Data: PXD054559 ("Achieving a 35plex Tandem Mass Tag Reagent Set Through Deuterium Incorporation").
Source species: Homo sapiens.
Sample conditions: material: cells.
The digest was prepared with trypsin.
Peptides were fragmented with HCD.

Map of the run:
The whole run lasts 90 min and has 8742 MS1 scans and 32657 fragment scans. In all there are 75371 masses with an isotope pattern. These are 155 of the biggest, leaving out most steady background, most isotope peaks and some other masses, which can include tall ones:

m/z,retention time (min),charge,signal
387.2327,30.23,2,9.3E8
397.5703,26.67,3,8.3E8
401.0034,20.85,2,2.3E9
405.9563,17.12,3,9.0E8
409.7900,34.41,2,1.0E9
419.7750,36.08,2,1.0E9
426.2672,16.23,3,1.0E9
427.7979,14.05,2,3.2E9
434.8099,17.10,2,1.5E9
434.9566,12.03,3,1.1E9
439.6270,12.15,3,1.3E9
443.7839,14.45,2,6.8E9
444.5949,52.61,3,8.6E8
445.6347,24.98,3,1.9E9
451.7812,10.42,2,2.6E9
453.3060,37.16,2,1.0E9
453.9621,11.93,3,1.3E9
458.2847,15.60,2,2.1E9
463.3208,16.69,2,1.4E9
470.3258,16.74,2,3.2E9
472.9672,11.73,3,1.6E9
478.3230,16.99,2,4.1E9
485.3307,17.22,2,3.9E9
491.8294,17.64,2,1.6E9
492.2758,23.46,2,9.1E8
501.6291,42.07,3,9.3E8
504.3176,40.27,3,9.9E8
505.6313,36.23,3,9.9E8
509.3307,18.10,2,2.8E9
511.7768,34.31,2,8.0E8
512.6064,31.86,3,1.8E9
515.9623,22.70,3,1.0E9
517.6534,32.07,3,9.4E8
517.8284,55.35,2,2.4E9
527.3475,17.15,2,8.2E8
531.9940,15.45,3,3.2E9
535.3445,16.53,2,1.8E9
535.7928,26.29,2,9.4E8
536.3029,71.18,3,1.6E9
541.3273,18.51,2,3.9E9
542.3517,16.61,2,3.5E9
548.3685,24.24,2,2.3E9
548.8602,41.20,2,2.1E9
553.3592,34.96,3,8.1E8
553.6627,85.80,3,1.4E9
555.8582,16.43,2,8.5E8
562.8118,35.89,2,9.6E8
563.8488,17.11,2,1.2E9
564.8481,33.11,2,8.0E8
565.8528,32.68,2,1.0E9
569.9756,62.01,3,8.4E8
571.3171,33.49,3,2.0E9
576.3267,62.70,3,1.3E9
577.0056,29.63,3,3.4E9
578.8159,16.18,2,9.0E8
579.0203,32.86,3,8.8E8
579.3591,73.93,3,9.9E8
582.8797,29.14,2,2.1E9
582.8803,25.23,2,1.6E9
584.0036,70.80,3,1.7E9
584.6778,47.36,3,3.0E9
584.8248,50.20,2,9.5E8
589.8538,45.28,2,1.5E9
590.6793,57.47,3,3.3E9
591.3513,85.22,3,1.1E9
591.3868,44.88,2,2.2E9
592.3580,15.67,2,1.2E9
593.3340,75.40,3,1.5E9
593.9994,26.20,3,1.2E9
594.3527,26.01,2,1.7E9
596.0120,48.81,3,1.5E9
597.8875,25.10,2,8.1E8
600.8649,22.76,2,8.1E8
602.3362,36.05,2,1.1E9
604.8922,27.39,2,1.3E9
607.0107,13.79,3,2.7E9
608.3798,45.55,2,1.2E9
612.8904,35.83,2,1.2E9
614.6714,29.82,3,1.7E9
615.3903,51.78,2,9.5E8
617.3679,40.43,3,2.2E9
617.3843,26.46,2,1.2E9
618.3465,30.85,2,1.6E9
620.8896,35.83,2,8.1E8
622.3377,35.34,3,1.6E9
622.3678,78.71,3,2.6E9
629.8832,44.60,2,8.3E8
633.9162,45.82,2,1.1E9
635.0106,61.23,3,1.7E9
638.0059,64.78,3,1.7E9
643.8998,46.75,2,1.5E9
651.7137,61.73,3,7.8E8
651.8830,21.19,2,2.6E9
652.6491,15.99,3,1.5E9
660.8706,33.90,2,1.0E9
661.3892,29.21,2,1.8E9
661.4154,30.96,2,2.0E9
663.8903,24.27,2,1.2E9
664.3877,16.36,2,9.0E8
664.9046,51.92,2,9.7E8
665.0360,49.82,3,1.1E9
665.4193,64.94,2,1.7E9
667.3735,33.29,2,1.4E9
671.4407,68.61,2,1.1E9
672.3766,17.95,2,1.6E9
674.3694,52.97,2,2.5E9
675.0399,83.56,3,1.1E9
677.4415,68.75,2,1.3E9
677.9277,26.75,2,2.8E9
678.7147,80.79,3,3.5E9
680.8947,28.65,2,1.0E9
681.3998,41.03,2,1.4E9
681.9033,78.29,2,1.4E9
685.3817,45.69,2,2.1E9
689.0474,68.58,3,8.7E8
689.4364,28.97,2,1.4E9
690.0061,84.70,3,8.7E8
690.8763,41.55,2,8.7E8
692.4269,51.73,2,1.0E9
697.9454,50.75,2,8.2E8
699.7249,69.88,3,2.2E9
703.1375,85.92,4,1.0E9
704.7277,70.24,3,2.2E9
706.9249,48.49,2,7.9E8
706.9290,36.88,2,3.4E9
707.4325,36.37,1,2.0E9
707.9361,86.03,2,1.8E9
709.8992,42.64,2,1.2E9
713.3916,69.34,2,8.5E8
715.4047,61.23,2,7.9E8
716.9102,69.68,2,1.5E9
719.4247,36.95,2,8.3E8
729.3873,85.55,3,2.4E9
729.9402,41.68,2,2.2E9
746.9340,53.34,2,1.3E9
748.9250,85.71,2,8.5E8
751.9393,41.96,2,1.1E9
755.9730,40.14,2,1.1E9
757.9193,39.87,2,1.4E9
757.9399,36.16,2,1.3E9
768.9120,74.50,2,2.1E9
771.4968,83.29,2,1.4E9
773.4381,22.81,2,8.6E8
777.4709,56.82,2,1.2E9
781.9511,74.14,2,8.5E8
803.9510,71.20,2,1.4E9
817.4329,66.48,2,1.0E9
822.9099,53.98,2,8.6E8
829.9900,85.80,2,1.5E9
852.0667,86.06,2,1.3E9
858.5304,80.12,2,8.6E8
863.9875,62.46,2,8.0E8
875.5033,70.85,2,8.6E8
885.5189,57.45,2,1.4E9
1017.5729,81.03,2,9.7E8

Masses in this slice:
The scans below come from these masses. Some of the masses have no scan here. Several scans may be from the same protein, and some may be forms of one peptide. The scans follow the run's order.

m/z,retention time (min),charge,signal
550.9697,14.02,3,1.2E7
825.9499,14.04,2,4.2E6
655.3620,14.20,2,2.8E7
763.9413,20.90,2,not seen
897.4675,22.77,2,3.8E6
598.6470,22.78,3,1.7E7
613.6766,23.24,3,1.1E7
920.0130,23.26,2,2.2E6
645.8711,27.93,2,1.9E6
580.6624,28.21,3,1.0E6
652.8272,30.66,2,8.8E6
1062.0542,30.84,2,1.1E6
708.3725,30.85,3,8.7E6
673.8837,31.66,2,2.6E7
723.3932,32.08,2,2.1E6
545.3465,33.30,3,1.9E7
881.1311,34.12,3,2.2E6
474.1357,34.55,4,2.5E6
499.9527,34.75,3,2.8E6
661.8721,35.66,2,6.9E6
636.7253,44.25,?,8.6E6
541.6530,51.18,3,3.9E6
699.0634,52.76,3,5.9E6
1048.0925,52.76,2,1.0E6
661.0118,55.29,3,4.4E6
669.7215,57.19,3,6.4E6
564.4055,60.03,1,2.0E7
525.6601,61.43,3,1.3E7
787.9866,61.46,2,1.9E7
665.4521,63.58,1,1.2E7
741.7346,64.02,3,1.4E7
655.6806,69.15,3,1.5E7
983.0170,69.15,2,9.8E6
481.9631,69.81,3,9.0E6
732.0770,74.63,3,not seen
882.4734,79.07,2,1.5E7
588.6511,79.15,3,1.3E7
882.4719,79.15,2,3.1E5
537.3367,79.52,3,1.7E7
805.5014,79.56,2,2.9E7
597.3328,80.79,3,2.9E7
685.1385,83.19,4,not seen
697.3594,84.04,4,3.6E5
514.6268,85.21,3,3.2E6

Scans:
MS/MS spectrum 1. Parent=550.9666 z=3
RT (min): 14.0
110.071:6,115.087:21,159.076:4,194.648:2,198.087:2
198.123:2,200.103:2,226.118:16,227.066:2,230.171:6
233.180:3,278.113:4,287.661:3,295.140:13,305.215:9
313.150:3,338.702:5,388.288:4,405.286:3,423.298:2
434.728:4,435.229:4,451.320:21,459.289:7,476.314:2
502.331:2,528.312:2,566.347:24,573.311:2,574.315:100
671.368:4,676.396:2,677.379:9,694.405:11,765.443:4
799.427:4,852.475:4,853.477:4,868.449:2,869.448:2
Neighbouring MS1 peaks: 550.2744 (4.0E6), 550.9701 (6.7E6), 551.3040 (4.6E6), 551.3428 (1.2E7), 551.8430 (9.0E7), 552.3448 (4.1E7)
Top hit: [TMTpro]-PGDPQSAQDK[TMTpro]
Probability: 90%
Source protein: Isoform 5 of Splicing factor 1 (SF1, Q15637-5) (or a close relative)
Peak assignments: 574.32 -> b3, 566.35 -> y2, 451.32 -> y1, 226.12 -> PQ internal, 295.14 -> PQS-H2O internal, 694.41 -> y3, 305.22 -> intact tag, 677.38 -> y3-NH3, 459.29 -> b2, 338.70 -> y3-H2O(2+), 765.44 -> y4, 671.37 -> b4, 159.08 -> SA internal, 799.43 -> b5, 852.48 -> y5, 313.15 -> PQS internal, 869.45 -> b6-H2O isotope, 868.45 -> b6-H2O, 200.10 -> AQ internal, 198.12 -> PQ-CO internal, 676.40 -> y3-H2O

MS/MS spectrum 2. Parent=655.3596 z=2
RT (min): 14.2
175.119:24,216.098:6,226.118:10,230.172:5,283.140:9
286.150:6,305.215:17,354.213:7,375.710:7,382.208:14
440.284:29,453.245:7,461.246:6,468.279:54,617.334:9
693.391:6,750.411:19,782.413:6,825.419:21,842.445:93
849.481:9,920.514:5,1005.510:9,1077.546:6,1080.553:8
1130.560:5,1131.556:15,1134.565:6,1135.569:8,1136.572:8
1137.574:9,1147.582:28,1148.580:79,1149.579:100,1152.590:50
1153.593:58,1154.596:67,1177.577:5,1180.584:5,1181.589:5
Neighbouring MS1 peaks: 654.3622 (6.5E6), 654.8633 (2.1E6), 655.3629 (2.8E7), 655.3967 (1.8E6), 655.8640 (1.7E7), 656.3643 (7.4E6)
Top hit: [TMTpro]-YPQGVASQR
Probability: 90%
Source protein: Insulin-like growth factor 2 mRNA-binding protein 2 (IGF2BP2, Q9Y6M1)
Peak assignments: 842.45 -> y8, 468.28 -> b1, 440.28 -> a1, 175.12 -> y1, 825.42 -> y8-NH3, 750.41 -> b4, 305.22 -> intact tag, 382.21 -> PQGV internal, 617.33 -> y6, 283.14 -> PQG internal, 849.48 -> b5, 453.25 -> PQGVA internal, 461.25 -> y4, 286.15 -> y2-NH3, 693.39 -> b3, 920.51 -> b6

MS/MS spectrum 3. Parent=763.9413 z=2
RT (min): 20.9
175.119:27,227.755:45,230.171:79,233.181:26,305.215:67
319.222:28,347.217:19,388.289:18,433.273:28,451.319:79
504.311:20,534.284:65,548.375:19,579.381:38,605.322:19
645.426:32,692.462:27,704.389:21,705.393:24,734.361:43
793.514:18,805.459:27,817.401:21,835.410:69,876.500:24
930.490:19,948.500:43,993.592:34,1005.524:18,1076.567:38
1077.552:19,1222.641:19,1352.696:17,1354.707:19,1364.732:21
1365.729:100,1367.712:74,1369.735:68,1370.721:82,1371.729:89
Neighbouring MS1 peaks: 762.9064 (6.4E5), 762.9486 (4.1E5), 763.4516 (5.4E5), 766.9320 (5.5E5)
Top hit: [TMTpro]-NDAETLQK[TMTpro]
Probability: 90%
Source protein: Condensin complex subunit 3 (NCAPG, Q9BPX3)
Peak assignments: 451.32 -> y1, 835.41 -> b5, 305.22 -> intact tag, 534.28 -> b2, 734.36 -> b4, 948.50 -> b6, 1076.57 -> b7, 579.38 -> y2, 993.59 -> y6, 692.46 -> y3, 817.40 -> b5-H2O, 605.32 -> b3, 930.49 -> b6-H2O, 793.51 -> y4

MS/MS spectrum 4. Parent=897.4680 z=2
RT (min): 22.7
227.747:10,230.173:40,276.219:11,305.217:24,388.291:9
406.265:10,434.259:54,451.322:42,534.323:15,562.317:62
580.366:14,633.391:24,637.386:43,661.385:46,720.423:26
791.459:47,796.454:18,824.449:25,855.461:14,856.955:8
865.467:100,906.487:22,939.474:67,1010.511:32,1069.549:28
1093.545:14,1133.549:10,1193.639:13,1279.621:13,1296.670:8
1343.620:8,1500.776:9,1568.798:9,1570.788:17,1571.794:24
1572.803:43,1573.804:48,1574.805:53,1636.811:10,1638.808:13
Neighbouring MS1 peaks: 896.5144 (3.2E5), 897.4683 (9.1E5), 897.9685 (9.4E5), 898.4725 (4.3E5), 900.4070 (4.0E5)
Top hit: [TMTpro]-EQVYDAM[Oxidation]GEK[TMTpro]
Probability: 99%
Source protein: Nuclear autoantigenic sperm protein (NASP, P49321)
Peak assignments: 865.47 -> precursor-CH4SO(2+), 939.47 -> b5, 562.32 -> b2, 434.26 -> b1, 791.46 -> y5-CH4SO, 661.39 -> b3, 637.39 -> y3, 451.32 -> y1, 1010.51 -> b6, 1069.55 -> y7-CH4SO, 720.42 -> y4-CH4SO, 824.45 -> b4, 633.39 -> a3, 305.22 -> intact tag, 906.49 -> y6-CH4SO, 796.45 -> a4, 534.32 -> a2, 855.46 -> y5, 1093.55 -> b7-CH4SO, 580.37 -> y2, 1279.62 -> b9-CH4SO, 406.27 -> a1, 1133.55 -> y7, 1343.62 -> b9

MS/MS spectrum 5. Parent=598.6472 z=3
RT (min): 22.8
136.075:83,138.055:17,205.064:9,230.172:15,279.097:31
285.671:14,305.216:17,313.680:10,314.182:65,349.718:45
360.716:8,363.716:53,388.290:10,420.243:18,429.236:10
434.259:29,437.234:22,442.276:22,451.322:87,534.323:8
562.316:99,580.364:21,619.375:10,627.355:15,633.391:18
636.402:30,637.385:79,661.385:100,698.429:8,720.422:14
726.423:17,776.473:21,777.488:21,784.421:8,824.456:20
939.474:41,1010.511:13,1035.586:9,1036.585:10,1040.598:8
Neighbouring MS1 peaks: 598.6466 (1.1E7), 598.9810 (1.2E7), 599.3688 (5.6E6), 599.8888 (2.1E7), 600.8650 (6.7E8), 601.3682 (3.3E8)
The same neutral mass as scan 4, in a different charge state and at about the same time. The peaks in common include scan 4's b2, b3, b4, b5, b6, y1, y2 and y3.
Top hit: [TMTpro]-EQVYDAM[Oxidation]GEK[TMTpro]
Probability: 99%
Source protein: Nuclear autoantigenic sperm protein (NASP, P49321)
Peak assignments: 661.39 -> b3, 562.32 -> b2, 451.32 -> y1, 136.08 -> immonium Y, 637.39 -> y3, 939.47 -> b5, 279.10 -> YD internal, 434.26 -> b1, 580.36 -> y2, 824.46 -> b4, 633.39 -> a3, 305.22 -> intact tag, 720.42 -> y4-CH4SO, 1010.51 -> b6, 619.38 -> y3-H2O, 205.06 -> M[Oxidation]G internal, 784.42 -> y4, 534.32 -> a2

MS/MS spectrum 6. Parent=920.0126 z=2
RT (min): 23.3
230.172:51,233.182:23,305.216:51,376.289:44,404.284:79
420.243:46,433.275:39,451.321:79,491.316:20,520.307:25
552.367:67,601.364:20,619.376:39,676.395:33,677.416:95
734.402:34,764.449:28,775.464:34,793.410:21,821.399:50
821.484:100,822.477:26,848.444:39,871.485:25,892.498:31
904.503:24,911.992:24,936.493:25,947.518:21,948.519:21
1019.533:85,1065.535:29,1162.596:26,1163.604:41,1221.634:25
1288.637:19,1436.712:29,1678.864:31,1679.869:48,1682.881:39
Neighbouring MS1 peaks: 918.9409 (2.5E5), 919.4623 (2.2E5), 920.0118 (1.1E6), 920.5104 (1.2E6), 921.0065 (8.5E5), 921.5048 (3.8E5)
Top hit: [TMTpro]-QSVDNVTNPEK[TMTpro]
Probability: 99%
Source protein: SR-related and CTD-associated factor 8 (SCAF8, Q9UPN6)
Peak assignments: 677.42 -> y3, 451.32 -> y1, 305.22 -> intact tag, 848.44 -> b5, 433.28 -> b1, 619.38 -> b3, 734.40 -> b4, 892.50 -> y5, 1162.60 -> b8, 520.31 -> b2, 948.52 -> b6 isotope, 947.52 -> b6, 601.36 -> b3-H2O

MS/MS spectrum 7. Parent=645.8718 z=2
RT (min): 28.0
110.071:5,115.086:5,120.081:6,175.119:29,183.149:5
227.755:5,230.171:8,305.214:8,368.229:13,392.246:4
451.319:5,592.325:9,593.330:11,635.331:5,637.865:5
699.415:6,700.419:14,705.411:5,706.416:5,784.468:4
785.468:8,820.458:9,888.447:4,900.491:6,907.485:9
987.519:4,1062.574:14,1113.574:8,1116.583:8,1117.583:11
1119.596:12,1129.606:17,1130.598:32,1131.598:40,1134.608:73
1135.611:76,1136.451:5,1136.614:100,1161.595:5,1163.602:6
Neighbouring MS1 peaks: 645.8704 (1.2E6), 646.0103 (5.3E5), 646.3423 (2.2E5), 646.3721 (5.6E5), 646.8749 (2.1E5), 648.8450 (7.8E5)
Top hit: [TMTpro]-SAELNSPLR
Probability: 90%
Source protein: Centrosomal protein kizuna (KIZ, Q2M2Z5)
Peak assignments: 175.12 -> y1, 368.23 -> y3-NH3, 592.33 -> b3, 305.21 -> intact tag, 699.42 -> y6, 705.41 -> b4, 392.25 -> b1

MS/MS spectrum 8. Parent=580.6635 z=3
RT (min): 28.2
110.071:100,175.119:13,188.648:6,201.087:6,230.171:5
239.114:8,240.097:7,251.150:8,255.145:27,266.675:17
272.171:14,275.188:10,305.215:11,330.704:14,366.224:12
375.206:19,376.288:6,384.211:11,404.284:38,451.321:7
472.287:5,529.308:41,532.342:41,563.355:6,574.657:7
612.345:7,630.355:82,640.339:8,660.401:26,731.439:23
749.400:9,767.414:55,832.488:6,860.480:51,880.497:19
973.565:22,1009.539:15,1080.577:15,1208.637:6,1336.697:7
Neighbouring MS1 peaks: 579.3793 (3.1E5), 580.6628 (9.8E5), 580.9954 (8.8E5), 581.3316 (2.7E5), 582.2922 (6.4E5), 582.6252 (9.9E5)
Top hit: [TMTpro]-VQQAELHTGSLPR
Probability: 99%
Source protein: Acetyl-CoA carboxylase 1 (ACACA, Q13085)
Peak assignments: 110.07 -> immonium H, 630.36 -> y6, 767.41 -> y7, 860.48 -> b5, 532.34 -> b2, 529.31 -> y5, 404.28 -> b1, 255.15 -> y2-NH3, 660.40 -> b3, 731.44 -> b4, 973.57 -> b6, 880.50 -> y8, 375.21 -> y7-H2O(2+), 1080.58 -> y10, 1009.54 -> y9, 272.17 -> y2, 175.12 -> y1, 305.22 -> intact tag, 384.21 -> y7(2+), 749.40 -> y7-H2O, 239.11 -> HT internal, 251.15 -> LH internal, 1336.70 -> y12, 612.35 -> y6-H2O, 574.66 -> precursor-H2O(3+), 832.49 -> a5, 376.29 -> a1, 201.09 -> AE internal, 1208.64 -> y11, 472.29 -> y4

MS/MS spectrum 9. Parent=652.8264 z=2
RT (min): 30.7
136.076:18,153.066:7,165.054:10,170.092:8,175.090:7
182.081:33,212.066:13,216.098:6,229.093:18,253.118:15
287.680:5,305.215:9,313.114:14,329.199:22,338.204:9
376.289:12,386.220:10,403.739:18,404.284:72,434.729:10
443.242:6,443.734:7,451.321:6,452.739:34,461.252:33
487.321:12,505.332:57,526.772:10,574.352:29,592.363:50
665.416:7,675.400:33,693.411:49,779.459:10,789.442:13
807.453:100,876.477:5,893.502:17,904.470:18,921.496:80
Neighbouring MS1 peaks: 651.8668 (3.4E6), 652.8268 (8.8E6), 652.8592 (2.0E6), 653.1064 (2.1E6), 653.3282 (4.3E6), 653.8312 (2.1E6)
Top hit: [TMTpro]-VTSTNNMAY
Probability: 99%
Source protein: PDZ and LIM domain protein 5 (PDLIM5, Q96HC4)
Peak assignments: 807.45 -> b5, 921.50 -> b6, 404.28 -> b1, 505.33 -> b2, 592.36 -> b3, 693.41 -> b4, 675.40 -> b4-H2O, 182.08 -> y1, 574.35 -> b3-H2O, 229.09 -> NN internal, 136.08 -> immonium Y, 904.47 -> b6-NH3, 893.50 -> a6, 253.12 -> y2, 789.44 -> b5-H2O, 487.32 -> b2-H2O, 376.29 -> a1, 779.46 -> a5, 305.22 -> intact tag, 665.42 -> a4, 216.10 -> TN internal

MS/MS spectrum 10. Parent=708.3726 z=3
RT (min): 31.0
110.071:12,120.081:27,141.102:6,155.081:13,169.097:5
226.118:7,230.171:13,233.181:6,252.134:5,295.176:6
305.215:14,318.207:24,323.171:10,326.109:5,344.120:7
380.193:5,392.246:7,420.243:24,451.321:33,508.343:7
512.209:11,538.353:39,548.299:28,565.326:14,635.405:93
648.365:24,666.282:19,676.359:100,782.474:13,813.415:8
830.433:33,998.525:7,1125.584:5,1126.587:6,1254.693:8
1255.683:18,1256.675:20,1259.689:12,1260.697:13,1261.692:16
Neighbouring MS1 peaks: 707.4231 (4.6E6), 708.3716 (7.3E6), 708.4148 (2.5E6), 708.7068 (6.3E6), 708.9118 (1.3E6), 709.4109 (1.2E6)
Top hit: [TMTpro]-DQQPGPAGGGGDFPSK[TMTpro]
Probability: 99%
Source protein: Isoform 5 of Splicing factor 1 (SF1, Q15637-5)
Peak assignments: 676.36 -> b3, 635.41 -> y3, 538.35 -> y2, 451.32 -> y1, 830.43 -> b5, 548.30 -> b2, 120.08 -> immonium F, 420.24 -> b1, 648.37 -> a3, 318.21 -> y3(2+), 305.22 -> intact tag, 782.47 -> y4, 155.08 -> PG internal, 323.17 -> PGPA internal, 813.42 -> b5-NH3, 392.25 -> a1, 998.53 -> b7, 226.12 -> QP internal, 1126.59 -> y9 isotope, 141.10 -> PA-CO internal, 169.10 -> PA internal, 1125.58 -> y9, 252.13 -> PGP internal, 380.19 -> QPGP internal

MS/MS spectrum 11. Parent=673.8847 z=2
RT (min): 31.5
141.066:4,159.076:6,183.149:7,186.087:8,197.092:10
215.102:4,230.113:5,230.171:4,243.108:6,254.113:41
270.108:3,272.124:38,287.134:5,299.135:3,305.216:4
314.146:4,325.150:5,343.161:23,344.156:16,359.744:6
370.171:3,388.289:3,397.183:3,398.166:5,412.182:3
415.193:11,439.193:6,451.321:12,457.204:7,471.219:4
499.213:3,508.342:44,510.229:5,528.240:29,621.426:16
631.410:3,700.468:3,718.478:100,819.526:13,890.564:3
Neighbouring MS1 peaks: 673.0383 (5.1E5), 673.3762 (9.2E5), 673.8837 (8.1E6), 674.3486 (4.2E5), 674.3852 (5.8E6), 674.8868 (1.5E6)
Top hit: [Acetyl]-ATGANATPLGK[TMTpro]
Probability: 99%
Source protein: Isoform 5 of Splicing factor 1 (SF1, Q15637-5)
Peak assignments: 718.48 -> y4, 508.34 -> y2, 254.11 -> b3-H2O, 272.12 -> b3, 528.24 -> b6, 343.16 -> b4, 621.43 -> y3, 344.16 -> TGAN internal, 819.53 -> y5, 451.32 -> y1, 197.09 -> b2-H2O, 186.09 -> AN internal, 457.20 -> b5, 243.11 -> GAN internal, 159.08 -> TG internal, 439.19 -> b5-H2O, 230.11 -> TGA internal, 325.15 -> b4-H2O, 510.23 -> b6-H2O, 287.13 -> NAT internal, 215.10 -> b2, 305.22 -> intact tag, 314.15 -> GANA internal, 141.07 -> TG-H2O internal, 700.47 -> y4-H2O, 890.56 -> y6

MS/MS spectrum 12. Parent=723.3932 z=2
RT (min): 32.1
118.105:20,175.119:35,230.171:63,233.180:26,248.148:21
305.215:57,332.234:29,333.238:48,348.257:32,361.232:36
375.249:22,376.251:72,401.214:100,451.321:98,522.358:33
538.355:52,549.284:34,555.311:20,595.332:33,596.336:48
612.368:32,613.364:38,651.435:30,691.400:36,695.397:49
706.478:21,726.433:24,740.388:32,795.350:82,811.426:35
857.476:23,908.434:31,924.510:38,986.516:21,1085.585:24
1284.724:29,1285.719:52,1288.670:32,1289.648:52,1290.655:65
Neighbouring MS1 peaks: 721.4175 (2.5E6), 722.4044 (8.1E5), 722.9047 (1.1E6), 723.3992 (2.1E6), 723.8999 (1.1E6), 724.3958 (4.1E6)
Top hit: [TMTpro]-EDMDISK[TMTpro]
Probability: 98%
Source protein: Nuclear autoantigenic sperm protein (NASP, P49321)
Peak assignments: 451.32 -> y1, 795.35 -> b4, 305.22 -> intact tag, 538.36 -> y2, 549.28 -> b2, 908.43 -> b5, 651.44 -> y3

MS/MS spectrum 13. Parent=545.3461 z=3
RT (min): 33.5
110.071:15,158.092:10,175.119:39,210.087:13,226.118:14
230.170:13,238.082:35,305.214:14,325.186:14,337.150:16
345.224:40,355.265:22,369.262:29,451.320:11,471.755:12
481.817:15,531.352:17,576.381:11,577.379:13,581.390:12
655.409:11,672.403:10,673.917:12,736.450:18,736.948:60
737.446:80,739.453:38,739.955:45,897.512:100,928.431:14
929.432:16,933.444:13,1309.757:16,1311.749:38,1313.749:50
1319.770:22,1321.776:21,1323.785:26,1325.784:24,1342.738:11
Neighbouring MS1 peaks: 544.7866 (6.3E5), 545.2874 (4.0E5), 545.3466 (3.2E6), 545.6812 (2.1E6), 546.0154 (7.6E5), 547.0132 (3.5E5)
Top hit: [TMTpro]-K[TMTpro]PQVVEGLR
Probability: 99%
Source protein: E3 ubiquitin-protein ligase HERC2 (HERC2, O95714)
Peak assignments: 897.51 -> y8, 345.22 -> y3, 175.12 -> y1, 369.26 -> b1(2+), 531.35 -> b4(2+), 481.82 -> b3(2+), 325.19 -> PQV internal, 305.21 -> intact tag, 673.92 -> b7(2+), 158.09 -> y1-NH3, 672.40 -> y6

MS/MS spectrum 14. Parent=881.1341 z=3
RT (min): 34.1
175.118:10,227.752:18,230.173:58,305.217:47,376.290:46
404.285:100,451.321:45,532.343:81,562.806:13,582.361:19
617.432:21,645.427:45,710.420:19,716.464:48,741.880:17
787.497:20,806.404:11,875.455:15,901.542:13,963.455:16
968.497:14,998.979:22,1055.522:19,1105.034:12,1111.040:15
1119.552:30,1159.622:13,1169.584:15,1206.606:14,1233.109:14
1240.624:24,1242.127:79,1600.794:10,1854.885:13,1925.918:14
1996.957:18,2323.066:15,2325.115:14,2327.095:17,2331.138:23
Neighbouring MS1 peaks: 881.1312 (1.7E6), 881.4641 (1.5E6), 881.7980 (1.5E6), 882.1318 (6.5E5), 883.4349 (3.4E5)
Top hit: [TMTpro]-VQIAANEETQEREEQMK[TMTpro]
Probability: 99%
Source protein: Nuclear autoantigenic sperm protein (NASP, P49321)
Peak assignments: 404.29 -> b1, 532.34 -> b2, 716.46 -> b4, 305.22 -> intact tag, 376.29 -> a1, 451.32 -> y1, 645.43 -> b3, 1119.55 -> y16(2+), 998.98 -> y14(2+), 617.43 -> a3, 787.50 -> b5, 582.36 -> y2, 1055.52 -> y15(2+), 710.42 -> y3, 1996.96 -> y14, 741.88 -> y9(2+), 963.46 -> y13(2+), 1111.04 -> y16-NH3(2+), 875.46 -> precursor-NH3(3+), 968.50 -> y5, 1925.92 -> y13, 562.81 -> y6(2+), 1159.62 -> b8, 1854.89 -> y12, 901.54 -> b6, 806.40 -> y10(2+)

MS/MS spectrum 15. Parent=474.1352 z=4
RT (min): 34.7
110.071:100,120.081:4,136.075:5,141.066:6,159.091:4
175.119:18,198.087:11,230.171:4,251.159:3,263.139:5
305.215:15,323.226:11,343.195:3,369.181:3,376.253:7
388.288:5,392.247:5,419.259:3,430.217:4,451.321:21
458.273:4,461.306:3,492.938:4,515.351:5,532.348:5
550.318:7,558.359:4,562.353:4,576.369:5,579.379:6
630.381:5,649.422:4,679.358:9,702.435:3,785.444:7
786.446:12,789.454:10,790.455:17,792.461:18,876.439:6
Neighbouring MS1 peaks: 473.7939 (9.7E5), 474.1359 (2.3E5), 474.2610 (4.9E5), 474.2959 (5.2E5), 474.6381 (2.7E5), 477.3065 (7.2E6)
Top hit: none found

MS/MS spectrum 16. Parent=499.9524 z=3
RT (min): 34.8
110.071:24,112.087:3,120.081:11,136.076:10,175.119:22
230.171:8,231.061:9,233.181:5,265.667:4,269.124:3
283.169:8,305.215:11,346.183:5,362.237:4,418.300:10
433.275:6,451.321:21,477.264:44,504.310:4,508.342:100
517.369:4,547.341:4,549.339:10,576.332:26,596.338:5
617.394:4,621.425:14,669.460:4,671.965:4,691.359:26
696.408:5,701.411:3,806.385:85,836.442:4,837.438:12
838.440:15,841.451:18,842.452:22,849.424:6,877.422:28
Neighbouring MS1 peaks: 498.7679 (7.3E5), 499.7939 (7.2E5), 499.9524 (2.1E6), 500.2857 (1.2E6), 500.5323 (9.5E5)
Top hit: [TMTpro]-GDVDDALGK[TMTpro]
Probability: 99%
Source protein: ER degradation-enhancing alpha-mannosidase-like protein 3 (EDEM3, Q9BZQ6)
Peak assignments: 508.34 -> y2, 806.39 -> b5, 477.26 -> b2, 877.42 -> b6, 691.36 -> b4, 576.33 -> b3, 451.32 -> y1, 621.43 -> y3, 305.22 -> intact tag, 231.06 -> DD internal, 849.42 -> a6, 362.24 -> b1

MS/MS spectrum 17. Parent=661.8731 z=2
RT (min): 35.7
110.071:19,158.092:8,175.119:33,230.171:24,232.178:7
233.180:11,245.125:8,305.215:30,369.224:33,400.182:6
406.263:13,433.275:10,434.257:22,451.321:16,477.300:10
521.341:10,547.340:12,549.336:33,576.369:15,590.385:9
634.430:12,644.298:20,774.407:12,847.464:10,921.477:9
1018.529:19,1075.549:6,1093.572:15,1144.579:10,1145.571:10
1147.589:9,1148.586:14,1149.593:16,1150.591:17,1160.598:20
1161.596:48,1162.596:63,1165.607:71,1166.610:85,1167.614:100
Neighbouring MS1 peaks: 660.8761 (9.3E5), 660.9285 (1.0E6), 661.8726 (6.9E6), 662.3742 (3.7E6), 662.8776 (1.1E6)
Top hit: [TMTpro]-PFLPSSQSR
Probability: 70%
Source protein: DmX-like protein 1 (DMXL1, Q9Y485), if the peptide is right
Peak assignments: 549.34 -> b2, 175.12 -> y1, 305.22 -> intact tag, 644.30 -> y6-NH3, 634.43 -> a3, 774.41 -> y7, 521.34 -> a2, 921.48 -> y8, 158.09 -> y1-NH3, 245.13 -> y2-NH3

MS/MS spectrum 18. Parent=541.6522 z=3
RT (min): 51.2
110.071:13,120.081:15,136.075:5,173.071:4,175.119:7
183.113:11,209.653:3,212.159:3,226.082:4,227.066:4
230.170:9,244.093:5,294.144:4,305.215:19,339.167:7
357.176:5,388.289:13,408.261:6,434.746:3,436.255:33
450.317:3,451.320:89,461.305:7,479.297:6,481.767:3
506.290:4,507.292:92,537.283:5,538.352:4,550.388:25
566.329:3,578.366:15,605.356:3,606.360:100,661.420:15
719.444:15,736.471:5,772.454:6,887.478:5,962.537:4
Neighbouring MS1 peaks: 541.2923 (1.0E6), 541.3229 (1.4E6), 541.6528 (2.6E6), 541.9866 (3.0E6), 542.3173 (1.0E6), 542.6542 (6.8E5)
Top hit: [TMTpro]-MAVLNEQ[Ammonia-loss]VK[TMTpro]
Probability: 90%
Source protein: Nuclear autoantigenic sperm protein (NASP, P49321)
Peak assignments: 606.36 -> b3, 507.29 -> b2, 451.32 -> y1, 436.26 -> b1, 550.39 -> y2, 305.22 -> intact tag, 661.42 -> y3, 578.37 -> a3, 719.44 -> b4, 339.17 -> LNE-H2O internal, 772.45 -> y4-H2O, 408.26 -> a1, 479.30 -> a2, 244.09 -> NE internal, 357.18 -> LNE internal, 887.48 -> y5-NH3, 226.08 -> NE-H2O internal, 962.54 -> b6

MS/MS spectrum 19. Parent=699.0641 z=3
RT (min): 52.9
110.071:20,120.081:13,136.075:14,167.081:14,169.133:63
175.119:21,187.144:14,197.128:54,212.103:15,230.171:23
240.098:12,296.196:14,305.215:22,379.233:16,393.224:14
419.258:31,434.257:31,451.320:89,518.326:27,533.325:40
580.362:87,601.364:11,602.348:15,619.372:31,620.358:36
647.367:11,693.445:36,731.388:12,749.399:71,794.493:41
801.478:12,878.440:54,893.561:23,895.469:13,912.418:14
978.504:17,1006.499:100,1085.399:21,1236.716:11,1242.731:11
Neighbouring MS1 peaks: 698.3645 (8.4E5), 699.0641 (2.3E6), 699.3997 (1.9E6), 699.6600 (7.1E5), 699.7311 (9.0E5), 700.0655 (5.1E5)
Top hit: [TMTpro]-EVSEEQPVVTLEK[TMTpro]
Probability: 99%
Source protein: Nuclear autoantigenic sperm protein (NASP, P49321)
Peak assignments: 1006.50 -> b6, 451.32 -> y1, 580.36 -> y2, 749.40 -> b4, 169.13 -> PV-CO internal, 197.13 -> PV internal, 878.44 -> b5, 794.49 -> y4, 533.33 -> b2, 620.36 -> b3, 693.45 -> y3, 434.26 -> b1, 893.56 -> y5, 305.22 -> intact tag, 978.50 -> a6, 602.35 -> b3-H2O, 296.20 -> PVV internal, 731.39 -> b4-H2O

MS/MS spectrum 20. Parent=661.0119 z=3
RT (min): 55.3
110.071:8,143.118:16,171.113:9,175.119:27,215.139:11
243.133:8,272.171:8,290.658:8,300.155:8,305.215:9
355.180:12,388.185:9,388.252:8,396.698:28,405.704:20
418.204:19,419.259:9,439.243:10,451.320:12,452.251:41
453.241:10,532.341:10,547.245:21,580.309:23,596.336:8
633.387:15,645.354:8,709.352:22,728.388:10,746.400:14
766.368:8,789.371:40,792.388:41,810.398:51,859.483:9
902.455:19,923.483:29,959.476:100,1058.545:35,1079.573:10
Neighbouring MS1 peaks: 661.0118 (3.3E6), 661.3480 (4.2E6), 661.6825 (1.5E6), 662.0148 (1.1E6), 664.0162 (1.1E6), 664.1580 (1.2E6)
Top hit: [TMTpro]-M[Oxidation]QETLVGLELENER
Probability: 99%
Source protein: Mitotic spindle assembly checkpoint protein MAD1 (MAD1L1, Q9Y6D9)
Peak assignments: 959.48 -> y8, 810.40 -> b4, 452.25 -> b1, 792.39 -> b4-H2O, 789.37 -> y6, 1058.55 -> y9, 923.48 -> b5, 175.12 -> y1, 580.31 -> b2, 709.35 -> b3, 547.25 -> y4, 418.20 -> y3, 902.46 -> y7, 143.12 -> GL-CO internal, 746.40 -> b4-CH4SO, 215.14 -> TL internal, 1079.57 -> b7, 305.22 -> intact tag, 171.11 -> GL internal, 859.48 -> b5-CH4SO, 645.35 -> b3-CH4SO, 243.13 -> LE internal, 300.16 -> GLE internal

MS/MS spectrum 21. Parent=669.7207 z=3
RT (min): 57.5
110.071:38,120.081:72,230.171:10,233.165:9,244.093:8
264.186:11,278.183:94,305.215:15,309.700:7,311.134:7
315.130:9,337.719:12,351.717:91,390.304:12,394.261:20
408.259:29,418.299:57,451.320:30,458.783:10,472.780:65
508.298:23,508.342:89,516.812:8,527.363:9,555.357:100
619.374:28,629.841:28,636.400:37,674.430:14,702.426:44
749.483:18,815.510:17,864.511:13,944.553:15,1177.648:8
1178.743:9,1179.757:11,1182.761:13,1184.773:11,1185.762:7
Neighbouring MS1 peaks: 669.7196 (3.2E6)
Top hit: [TMTpro]-IHFIEAQDLQGK[TMTpro]
Probability: 99%
Source protein: Extended synaptotagmin-2 (ESYT2, A0FGR8)
Peak assignments: 555.36 -> b2, 278.18 -> b2(2+), 351.72 -> b3(2+), 508.34 -> y2, 120.08 -> immonium F, 472.78 -> b5(2+), 418.30 -> b1, 702.43 -> b3, 110.07 -> immonium H, 636.40 -> y3, 451.32 -> y1, 408.26 -> b4(2+), 629.84 -> b8(2+), 619.37 -> y3-NH3, 508.30 -> b6(2+), 749.48 -> y4, 815.51 -> b4, 305.22 -> intact tag, 944.55 -> b5, 674.43 -> a3, 864.51 -> y5, 390.30 -> a1, 527.36 -> a2, 315.13 -> AQD internal, 244.09 -> QD internal

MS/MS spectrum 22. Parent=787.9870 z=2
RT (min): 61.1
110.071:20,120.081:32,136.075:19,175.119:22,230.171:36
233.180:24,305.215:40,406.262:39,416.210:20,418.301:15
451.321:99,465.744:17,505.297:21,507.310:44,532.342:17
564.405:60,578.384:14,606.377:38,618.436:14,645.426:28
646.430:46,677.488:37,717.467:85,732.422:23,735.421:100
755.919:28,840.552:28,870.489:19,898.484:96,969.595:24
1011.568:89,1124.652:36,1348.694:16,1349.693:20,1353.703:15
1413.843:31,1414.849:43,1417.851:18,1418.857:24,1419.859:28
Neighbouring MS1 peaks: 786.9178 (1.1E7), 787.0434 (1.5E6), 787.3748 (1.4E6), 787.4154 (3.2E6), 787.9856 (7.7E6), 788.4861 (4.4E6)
Top hit: [TMTpro]-TTVEYLIK[TMTpro]
Probability: 99%
Source protein: Acetyl-CoA carboxylase 1 (ACACA, Q13085)
Peak assignments: 735.42 -> b4, 451.32 -> y1, 898.48 -> b5, 1011.57 -> b6, 564.41 -> y2, 507.31 -> b2, 305.22 -> intact tag, 406.26 -> b1, 606.38 -> b3, 677.49 -> y3, 1124.65 -> b7, 840.55 -> y4, 969.60 -> y5, 870.49 -> a5, 136.08 -> immonium Y, 578.38 -> a3

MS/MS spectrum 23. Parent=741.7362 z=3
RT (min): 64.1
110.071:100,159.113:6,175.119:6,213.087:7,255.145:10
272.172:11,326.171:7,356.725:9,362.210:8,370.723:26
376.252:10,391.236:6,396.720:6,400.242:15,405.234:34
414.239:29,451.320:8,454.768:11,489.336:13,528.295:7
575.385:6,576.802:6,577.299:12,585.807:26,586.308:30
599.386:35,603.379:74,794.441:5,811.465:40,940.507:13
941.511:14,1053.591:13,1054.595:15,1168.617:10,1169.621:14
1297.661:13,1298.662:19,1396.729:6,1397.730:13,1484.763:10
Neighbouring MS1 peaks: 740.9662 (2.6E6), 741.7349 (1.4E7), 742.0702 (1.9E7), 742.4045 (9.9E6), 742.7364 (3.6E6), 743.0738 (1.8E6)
Top hit: [TMTpro]-ALNHSVEDIEPDLLTPR
Probability: 99%
Source protein: Zinc finger CCCH domain-containing protein 7A (ZC3H7A, Q8IWR0)
Peak assignments: 110.07 -> immonium H, 603.38 -> b3, 811.47 -> y7, 599.39 -> y5, 405.23 -> b5-H2O(2+), 586.31 -> b8(2+) isotope, 414.24 -> b5(2+), 585.81 -> b8(2+), 370.72 -> b4(2+), 1298.66 -> y11 isotope, 1054.60 -> y9 isotope, 1169.62 -> y10 isotope, 941.51 -> y8 isotope, 940.51 -> y8, 1053.59 -> y9, 489.34 -> b2, 1297.66 -> y11, 577.30 -> b8-NH3(2+), 272.17 -> y2, 454.77 -> b6-H2O(2+), 1168.62 -> y10, 376.25 -> b1, 255.15 -> y2-NH3, 362.21 -> b4-NH3(2+), 213.09 -> PD internal, 528.30 -> b7(2+), 326.17 -> PDL internal, 1396.73 -> y12, 575.39 -> a3, 576.80 -> b8-H2O(2+), 175.12 -> y1, 794.44 -> y7-NH3

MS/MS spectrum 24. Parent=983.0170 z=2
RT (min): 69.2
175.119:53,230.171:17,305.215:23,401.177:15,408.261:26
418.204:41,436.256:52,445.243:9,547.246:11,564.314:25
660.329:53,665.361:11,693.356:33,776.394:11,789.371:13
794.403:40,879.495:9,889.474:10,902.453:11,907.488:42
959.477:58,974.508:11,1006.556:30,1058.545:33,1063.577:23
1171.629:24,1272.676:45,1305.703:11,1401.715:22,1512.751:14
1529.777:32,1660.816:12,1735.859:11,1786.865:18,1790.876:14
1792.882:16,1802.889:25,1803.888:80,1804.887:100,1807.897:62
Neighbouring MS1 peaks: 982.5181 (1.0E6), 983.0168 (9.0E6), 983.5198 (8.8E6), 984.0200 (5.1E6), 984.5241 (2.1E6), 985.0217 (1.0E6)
Compared with scan 20, the neutral mass is about 15.99 Da lighter. Shared peaks include that scan's y1, y3, y4, y6, y7, y8 and y9. Moved by the same mass: that scan's b1 to 436.26, b2 to 564.31, b3 to 693.36, b4 to 794.40, b5 to 907.49.
Top hit: [TMTpro]-MQETLVGLELENER
Probability: 99%
Source protein: Mitotic spindle assembly checkpoint protein MAD1 (MAD1L1, Q9Y6D9)
Peak assignments: 959.48 -> y8, 175.12 -> y1, 660.33 -> y5, 436.26 -> b1, 1272.68 -> y11, 907.49 -> b5, 418.20 -> y3, 794.40 -> b4, 693.36 -> b3, 1058.55 -> y9, 1529.78 -> y13, 1006.56 -> b6, 408.26 -> a1, 564.31 -> b2, 1171.63 -> y10, 1063.58 -> b7, 305.22 -> intact tag, 1401.72 -> y12, 401.18 -> y3-NH3, 1512.75 -> y13-NH3, 789.37 -> y6, 1305.70 -> b9, 974.51 -> precursor-NH3(2+), 902.45 -> y7, 547.25 -> y4, 776.39 -> b4-H2O, 665.36 -> a3, 889.47 -> b5-H2O, 879.50 -> a5

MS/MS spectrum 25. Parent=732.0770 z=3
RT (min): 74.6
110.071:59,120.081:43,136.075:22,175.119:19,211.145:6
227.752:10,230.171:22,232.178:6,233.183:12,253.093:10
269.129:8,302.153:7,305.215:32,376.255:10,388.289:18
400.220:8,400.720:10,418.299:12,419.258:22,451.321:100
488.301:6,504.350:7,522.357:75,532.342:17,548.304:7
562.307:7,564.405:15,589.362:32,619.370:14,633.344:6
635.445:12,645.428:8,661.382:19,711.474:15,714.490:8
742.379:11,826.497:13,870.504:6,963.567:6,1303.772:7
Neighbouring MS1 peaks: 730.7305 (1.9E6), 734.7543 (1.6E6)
Top hit: [TMTpro]-NIGPPSFVDHDFLK[TMTpro]
Probability: 99%
Source protein: Histone-lysine N-methyltransferase ASH1L (ASH1L, Q9NR48)
Peak assignments: 451.32 -> y1, 110.07 -> immonium H, 120.08 -> immonium F, 589.36 -> b3, 305.22 -> intact tag, 419.26 -> b1, 532.34 -> b2, 711.47 -> y3, 564.41 -> y2, 826.50 -> y4, 742.38 -> b11(2+), 253.09 -> DH internal, 504.35 -> a2, 963.57 -> y5, 870.50 -> b6

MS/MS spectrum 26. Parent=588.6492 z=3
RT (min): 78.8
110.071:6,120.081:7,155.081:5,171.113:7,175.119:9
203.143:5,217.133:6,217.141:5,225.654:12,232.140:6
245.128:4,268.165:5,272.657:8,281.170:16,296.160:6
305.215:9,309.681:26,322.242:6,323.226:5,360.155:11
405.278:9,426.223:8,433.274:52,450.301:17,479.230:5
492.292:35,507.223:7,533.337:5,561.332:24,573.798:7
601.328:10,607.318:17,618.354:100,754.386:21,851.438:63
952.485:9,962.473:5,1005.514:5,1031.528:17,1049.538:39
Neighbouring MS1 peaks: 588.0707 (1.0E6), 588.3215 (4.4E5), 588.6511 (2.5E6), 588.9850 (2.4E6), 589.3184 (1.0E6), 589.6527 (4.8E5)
Top hit: [TMTpro]-QQGPPTPFDFLGR
Probability: 99%
Source protein: RelA-associated inhibitor (PPP1R13L, Q8WUF5)
Peak assignments: 618.35 -> b3, 851.44 -> y7, 433.27 -> b1, 1049.54 -> y9, 492.29 -> y4, 561.33 -> b2, 754.39 -> y6, 1031.53 -> y9-H2O, 607.32 -> y5, 360.16 -> PFD internal, 601.33 -> b3-NH3, 305.22 -> intact tag, 175.12 -> y1, 405.28 -> a1, 952.49 -> y8, 426.22 -> y7(2+), 171.11 -> LG internal, 507.22 -> PFDF internal, 120.08 -> immonium F, 573.80 -> y10(2+), 296.16 -> PPT internal, 217.13 -> PF-CO internal, 232.14 -> y2, 533.34 -> a2, 155.08 -> GP internal, 245.13 -> PF internal

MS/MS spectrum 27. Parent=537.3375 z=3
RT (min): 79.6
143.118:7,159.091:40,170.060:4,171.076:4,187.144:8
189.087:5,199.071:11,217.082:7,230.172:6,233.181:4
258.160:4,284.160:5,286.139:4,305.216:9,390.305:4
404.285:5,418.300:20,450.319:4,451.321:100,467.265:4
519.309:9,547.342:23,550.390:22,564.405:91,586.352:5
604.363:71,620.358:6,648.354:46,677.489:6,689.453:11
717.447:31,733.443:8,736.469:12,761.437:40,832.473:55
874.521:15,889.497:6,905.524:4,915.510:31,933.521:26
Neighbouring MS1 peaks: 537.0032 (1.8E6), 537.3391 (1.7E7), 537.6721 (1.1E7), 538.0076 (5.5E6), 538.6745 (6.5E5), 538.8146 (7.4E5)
Top hit: [TMTpro]-LEGIDTILK[TMTpro]
Probability: 99%
Source protein: E3 ubiquitin-protein ligase HERC2 (HERC2, O95714) (or a close relative)
Peak assignments: 451.32 -> y1, 564.41 -> y2, 604.36 -> b3, 832.47 -> b5, 717.45 -> b4, 915.51 -> b6-H2O, 933.52 -> b6, 547.34 -> b2, 418.30 -> b1, 689.45 -> a4, 199.07 -> DT-H2O internal, 305.22 -> intact tag, 217.08 -> DT internal, 677.49 -> y3, 189.09 -> DT-CO internal, 586.35 -> b3-H2O, 390.31 -> a1, 905.52 -> a6, 286.14 -> GID internal

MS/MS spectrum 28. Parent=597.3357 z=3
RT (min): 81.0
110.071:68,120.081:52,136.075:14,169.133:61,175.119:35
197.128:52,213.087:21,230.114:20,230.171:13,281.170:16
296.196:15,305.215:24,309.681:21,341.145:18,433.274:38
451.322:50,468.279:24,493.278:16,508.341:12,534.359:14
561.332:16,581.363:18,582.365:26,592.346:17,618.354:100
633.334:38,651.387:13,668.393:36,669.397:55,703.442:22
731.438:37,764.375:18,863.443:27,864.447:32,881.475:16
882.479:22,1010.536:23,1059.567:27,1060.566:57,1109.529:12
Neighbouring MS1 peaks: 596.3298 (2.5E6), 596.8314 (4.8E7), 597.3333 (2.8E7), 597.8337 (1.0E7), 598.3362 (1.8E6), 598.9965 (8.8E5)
Top hit: [TMTpro]-QQGLPVVMPVFDR
Probability: 99%
Source protein: High affinity cAMP-specific and IBMX-insensitive 3',5'-cyclic phosphodiesterase 8A (PDE8A, O60658)
Peak assignments: 618.35 -> b3, 120.08 -> immonium F, 633.33 -> y5, 433.27 -> b1, 731.44 -> b4, 175.12 -> y1, 863.44 -> y7, 1059.57 -> y9, 305.22 -> intact tag, 703.44 -> a4, 764.38 -> y6, 561.33 -> b2, 296.20 -> PVV internal

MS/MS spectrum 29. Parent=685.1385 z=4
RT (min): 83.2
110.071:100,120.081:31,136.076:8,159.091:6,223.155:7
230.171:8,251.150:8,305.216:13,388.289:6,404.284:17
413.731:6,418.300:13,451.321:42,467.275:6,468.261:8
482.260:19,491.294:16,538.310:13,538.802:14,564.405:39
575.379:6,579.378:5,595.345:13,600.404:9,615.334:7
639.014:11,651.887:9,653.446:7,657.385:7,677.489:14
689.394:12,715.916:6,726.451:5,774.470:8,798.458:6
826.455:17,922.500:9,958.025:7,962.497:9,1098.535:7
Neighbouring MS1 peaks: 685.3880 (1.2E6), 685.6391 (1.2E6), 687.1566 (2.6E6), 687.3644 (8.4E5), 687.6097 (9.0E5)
Top hit: [TMTpro]-WPTHHLLIQC[Carbamidomethyl]FADHILK[TMTpro]
Probability: 99%
Source protein: Ferrochelatase, mitochondrial (FECH, P22830)
Peak assignments: 110.07 -> immonium H, 451.32 -> y1, 564.41 -> y2, 120.08 -> immonium F, 482.26 -> b5(2+), 826.46 -> b4, 491.29 -> b1, 677.49 -> y3, 538.80 -> b6(2+), 595.35 -> b7(2+), 305.22 -> intact tag, 689.39 -> b3, 962.50 -> b13(2+), 651.89 -> b8(2+), 251.15 -> HL internal, 223.16 -> HL-CO internal, 715.92 -> b9(2+), 159.09 -> immonium W, 798.46 -> a4, 413.73 -> b4(2+)

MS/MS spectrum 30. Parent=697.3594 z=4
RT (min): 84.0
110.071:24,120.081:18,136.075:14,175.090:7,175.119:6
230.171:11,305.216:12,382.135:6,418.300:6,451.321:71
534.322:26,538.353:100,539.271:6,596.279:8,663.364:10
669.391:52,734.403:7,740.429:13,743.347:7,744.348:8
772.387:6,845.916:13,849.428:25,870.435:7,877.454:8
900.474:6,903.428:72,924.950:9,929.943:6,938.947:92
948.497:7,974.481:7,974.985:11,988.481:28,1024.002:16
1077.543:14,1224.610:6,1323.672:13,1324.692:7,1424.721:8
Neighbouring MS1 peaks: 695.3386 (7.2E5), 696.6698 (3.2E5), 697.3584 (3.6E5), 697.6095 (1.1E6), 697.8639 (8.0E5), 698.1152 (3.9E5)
Top hit: [TMTpro]-ATGEADVEFVTHEDAVAAMSK[TMTpro]
Probability: 99%
Source protein: Heterogeneous nuclear ribonucleoprotein H3 (HNRNPH3, P31942)
Peak assignments: 538.35 -> y2, 938.95 -> b15(2+), 903.43 -> b14(2+), 451.32 -> y1, 669.39 -> y3, 988.48 -> b16(2+), 534.32 -> b3, 849.43 -> b6, 110.07 -> immonium H, 120.08 -> immonium F, 1024.00 -> b17(2+), 1077.54 -> b8, 845.92 -> b13(2+), 740.43 -> y4, 1323.67 -> b10, 305.22 -> intact tag, 663.36 -> b4, 1424.72 -> b11, 948.50 -> b7, 734.40 -> b5, 382.14 -> HED internal, 929.94 -> b15-H2O(2+), 772.39 -> b12-H2O(2+), 1224.61 -> b9

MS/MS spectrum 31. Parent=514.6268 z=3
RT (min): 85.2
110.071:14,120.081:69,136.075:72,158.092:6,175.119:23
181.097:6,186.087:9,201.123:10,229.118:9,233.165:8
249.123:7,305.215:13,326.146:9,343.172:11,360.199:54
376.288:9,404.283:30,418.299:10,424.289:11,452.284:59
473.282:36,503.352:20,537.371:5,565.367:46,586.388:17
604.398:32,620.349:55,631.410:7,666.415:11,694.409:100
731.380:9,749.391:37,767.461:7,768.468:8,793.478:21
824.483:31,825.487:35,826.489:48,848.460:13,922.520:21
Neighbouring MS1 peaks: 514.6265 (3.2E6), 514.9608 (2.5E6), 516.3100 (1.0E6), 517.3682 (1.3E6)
Top hit: [TMTpro]-FLEVEFLGQR
Probability: 99%
Source protein: Isoform 2 of SWI/SNF-related matrix-associated actin-dependent regulator of chromatin subfamily A member 1 (SMARCA1, P28370-1)
Peak assignments: 694.41 -> b3, 120.08 -> immonium F, 452.28 -> b1, 620.35 -> y5, 360.20 -> y3, 565.37 -> b2, 749.39 -> y6, 473.28 -> y4, 175.12 -> y1, 793.48 -> b4, 922.52 -> b5, 305.22 -> intact tag, 848.46 -> y7, 424.29 -> a1, 343.17 -> y3-NH3, 666.42 -> a3, 201.12 -> EV-CO internal, 731.38 -> y6-H2O, 186.09 -> GQ internal, 229.12 -> EV internal, 158.09 -> y1-NH3, 537.37 -> a2

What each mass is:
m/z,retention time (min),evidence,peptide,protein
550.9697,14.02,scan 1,[TMTpro]-PGDPQSAQDK[TMTpro],SF1 (or a close relative)
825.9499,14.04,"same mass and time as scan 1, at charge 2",[TMTpro]-PGDPQSAQDK[TMTpro],SF1 (or a close relative)
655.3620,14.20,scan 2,[TMTpro]-YPQGVASQR,IGF2BP2
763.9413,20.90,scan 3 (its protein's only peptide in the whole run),[TMTpro]-NDAETLQK[TMTpro],NCAPG (rests on one peptide)
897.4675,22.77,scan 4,[TMTpro]-EQVYDAM[Oxidation]GEK[TMTpro],NASP
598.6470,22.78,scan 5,[TMTpro]-EQVYDAM[Oxidation]GEK[TMTpro],NASP
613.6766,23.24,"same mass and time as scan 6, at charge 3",[TMTpro]-QSVDNVTNPEK[TMTpro],SCAF8
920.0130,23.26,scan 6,[TMTpro]-QSVDNVTNPEK[TMTpro],SCAF8
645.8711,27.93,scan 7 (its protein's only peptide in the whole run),[TMTpro]-SAELNSPLR,KIZ (rests on one peptide)
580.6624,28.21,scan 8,[TMTpro]-VQQAELHTGSLPR,ACACA
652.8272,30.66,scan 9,[TMTpro]-VTSTNNMAY,PDLIM5
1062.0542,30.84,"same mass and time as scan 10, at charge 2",[TMTpro]-DQQPGPAGGGGDFPSK[TMTpro],SF1
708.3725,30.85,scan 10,[TMTpro]-DQQPGPAGGGGDFPSK[TMTpro],SF1
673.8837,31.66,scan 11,[Acetyl]-ATGANATPLGK[TMTpro],SF1
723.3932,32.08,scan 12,[TMTpro]-EDMDISK[TMTpro],NASP
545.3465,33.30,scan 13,[TMTpro]-K[TMTpro]PQVVEGLR,HERC2
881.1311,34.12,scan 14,[TMTpro]-VQIAANEETQEREEQMK[TMTpro],NASP
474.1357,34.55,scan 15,unknown,-
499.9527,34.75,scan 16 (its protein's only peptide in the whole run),[TMTpro]-GDVDDALGK[TMTpro],EDEM3 (rests on one peptide)
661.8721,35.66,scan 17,[TMTpro]-PFLPSSQSR (uncertain),"DMXL1, if the peptide is right"
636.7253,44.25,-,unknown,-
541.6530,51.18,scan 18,[TMTpro]-MAVLNEQ[Ammonia-loss]VK[TMTpro],NASP
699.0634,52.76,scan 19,[TMTpro]-EVSEEQPVVTLEK[TMTpro],NASP
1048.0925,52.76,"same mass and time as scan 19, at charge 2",[TMTpro]-EVSEEQPVVTLEK[TMTpro],NASP
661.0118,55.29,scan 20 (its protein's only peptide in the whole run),[TMTpro]-M[Oxidation]QETLVGLELENER,MAD1L1 (rests on one peptide)
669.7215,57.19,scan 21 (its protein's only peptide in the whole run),[TMTpro]-IHFIEAQDLQGK[TMTpro],ESYT2 (rests on one peptide)
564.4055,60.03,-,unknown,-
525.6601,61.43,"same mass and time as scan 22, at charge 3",[TMTpro]-TTVEYLIK[TMTpro],ACACA
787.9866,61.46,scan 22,[TMTpro]-TTVEYLIK[TMTpro],ACACA
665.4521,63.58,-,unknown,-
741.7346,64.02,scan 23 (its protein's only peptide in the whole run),[TMTpro]-ALNHSVEDIEPDLLTPR,ZC3H7A (rests on one peptide)
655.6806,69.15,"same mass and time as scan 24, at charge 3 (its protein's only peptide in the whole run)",[TMTpro]-MQETLVGLELENER,MAD1L1 (rests on one peptide)
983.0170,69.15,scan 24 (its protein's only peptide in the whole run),[TMTpro]-MQETLVGLELENER,MAD1L1 (rests on one peptide)
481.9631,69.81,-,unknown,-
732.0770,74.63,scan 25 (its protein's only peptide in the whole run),[TMTpro]-NIGPPSFVDHDFLK[TMTpro],ASH1L (rests on one peptide)
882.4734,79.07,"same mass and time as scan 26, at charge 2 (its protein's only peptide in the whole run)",[TMTpro]-QQGPPTPFDFLGR,PPP1R13L (rests on one peptide)
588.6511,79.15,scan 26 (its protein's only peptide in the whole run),[TMTpro]-QQGPPTPFDFLGR,PPP1R13L (rests on one peptide)
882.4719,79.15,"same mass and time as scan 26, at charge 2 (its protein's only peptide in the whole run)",[TMTpro]-QQGPPTPFDFLGR,PPP1R13L (rests on one peptide)
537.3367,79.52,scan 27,[TMTpro]-LEGIDTILK[TMTpro],HERC2 (or a close relative)
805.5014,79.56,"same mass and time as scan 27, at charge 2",[TMTpro]-LEGIDTILK[TMTpro],HERC2 (or a close relative)
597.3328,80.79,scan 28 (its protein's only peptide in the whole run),[TMTpro]-QQGLPVVMPVFDR,PDE8A (rests on one peptide)
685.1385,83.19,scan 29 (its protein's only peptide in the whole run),[TMTpro]-WPTHHLLIQC[Carbamidomethyl]FADHILK[TMTpro],FECH (rests on one peptide)
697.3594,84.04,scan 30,[TMTpro]-ATGEADVEFVTHEDAVAAMSK[TMTpro],HNRNPH3
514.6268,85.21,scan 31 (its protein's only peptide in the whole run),[TMTpro]-FLEVEFLGQR,SMARCA1 (rests on one peptide)

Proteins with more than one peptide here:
- Scans 1, 10 and 11: 3 peptides of Isoform 5 of Splicing factor 1 (SF1, Q15637-5). These scans cover residues 2-12, 125-140 and 422-431 of its 673 residues. 1 of the peptides could also come from a close relative.
- Scans 4, 5, 12, 14, 18 and 19: 5 peptides of Nuclear autoantigenic sperm protein (NASP, P49321). These scans cover residues 145-154, 184-190, 276-288, 456-472 and 618-626 of its 788 residues.
- Scans 8 and 22: 2 peptides of Acetyl-CoA carboxylase 1 (ACACA, Q13085). These scans cover residues 589-596 and 826-838 of its 2346 residues.
- Scans 13 and 27: 2 peptides of E3 ubiquitin-protein ligase HERC2 (HERC2, O95714). These scans cover residues 1669-1677 and 3247-3255 of its 4834 residues. 1 of the peptides could also come from a close relative.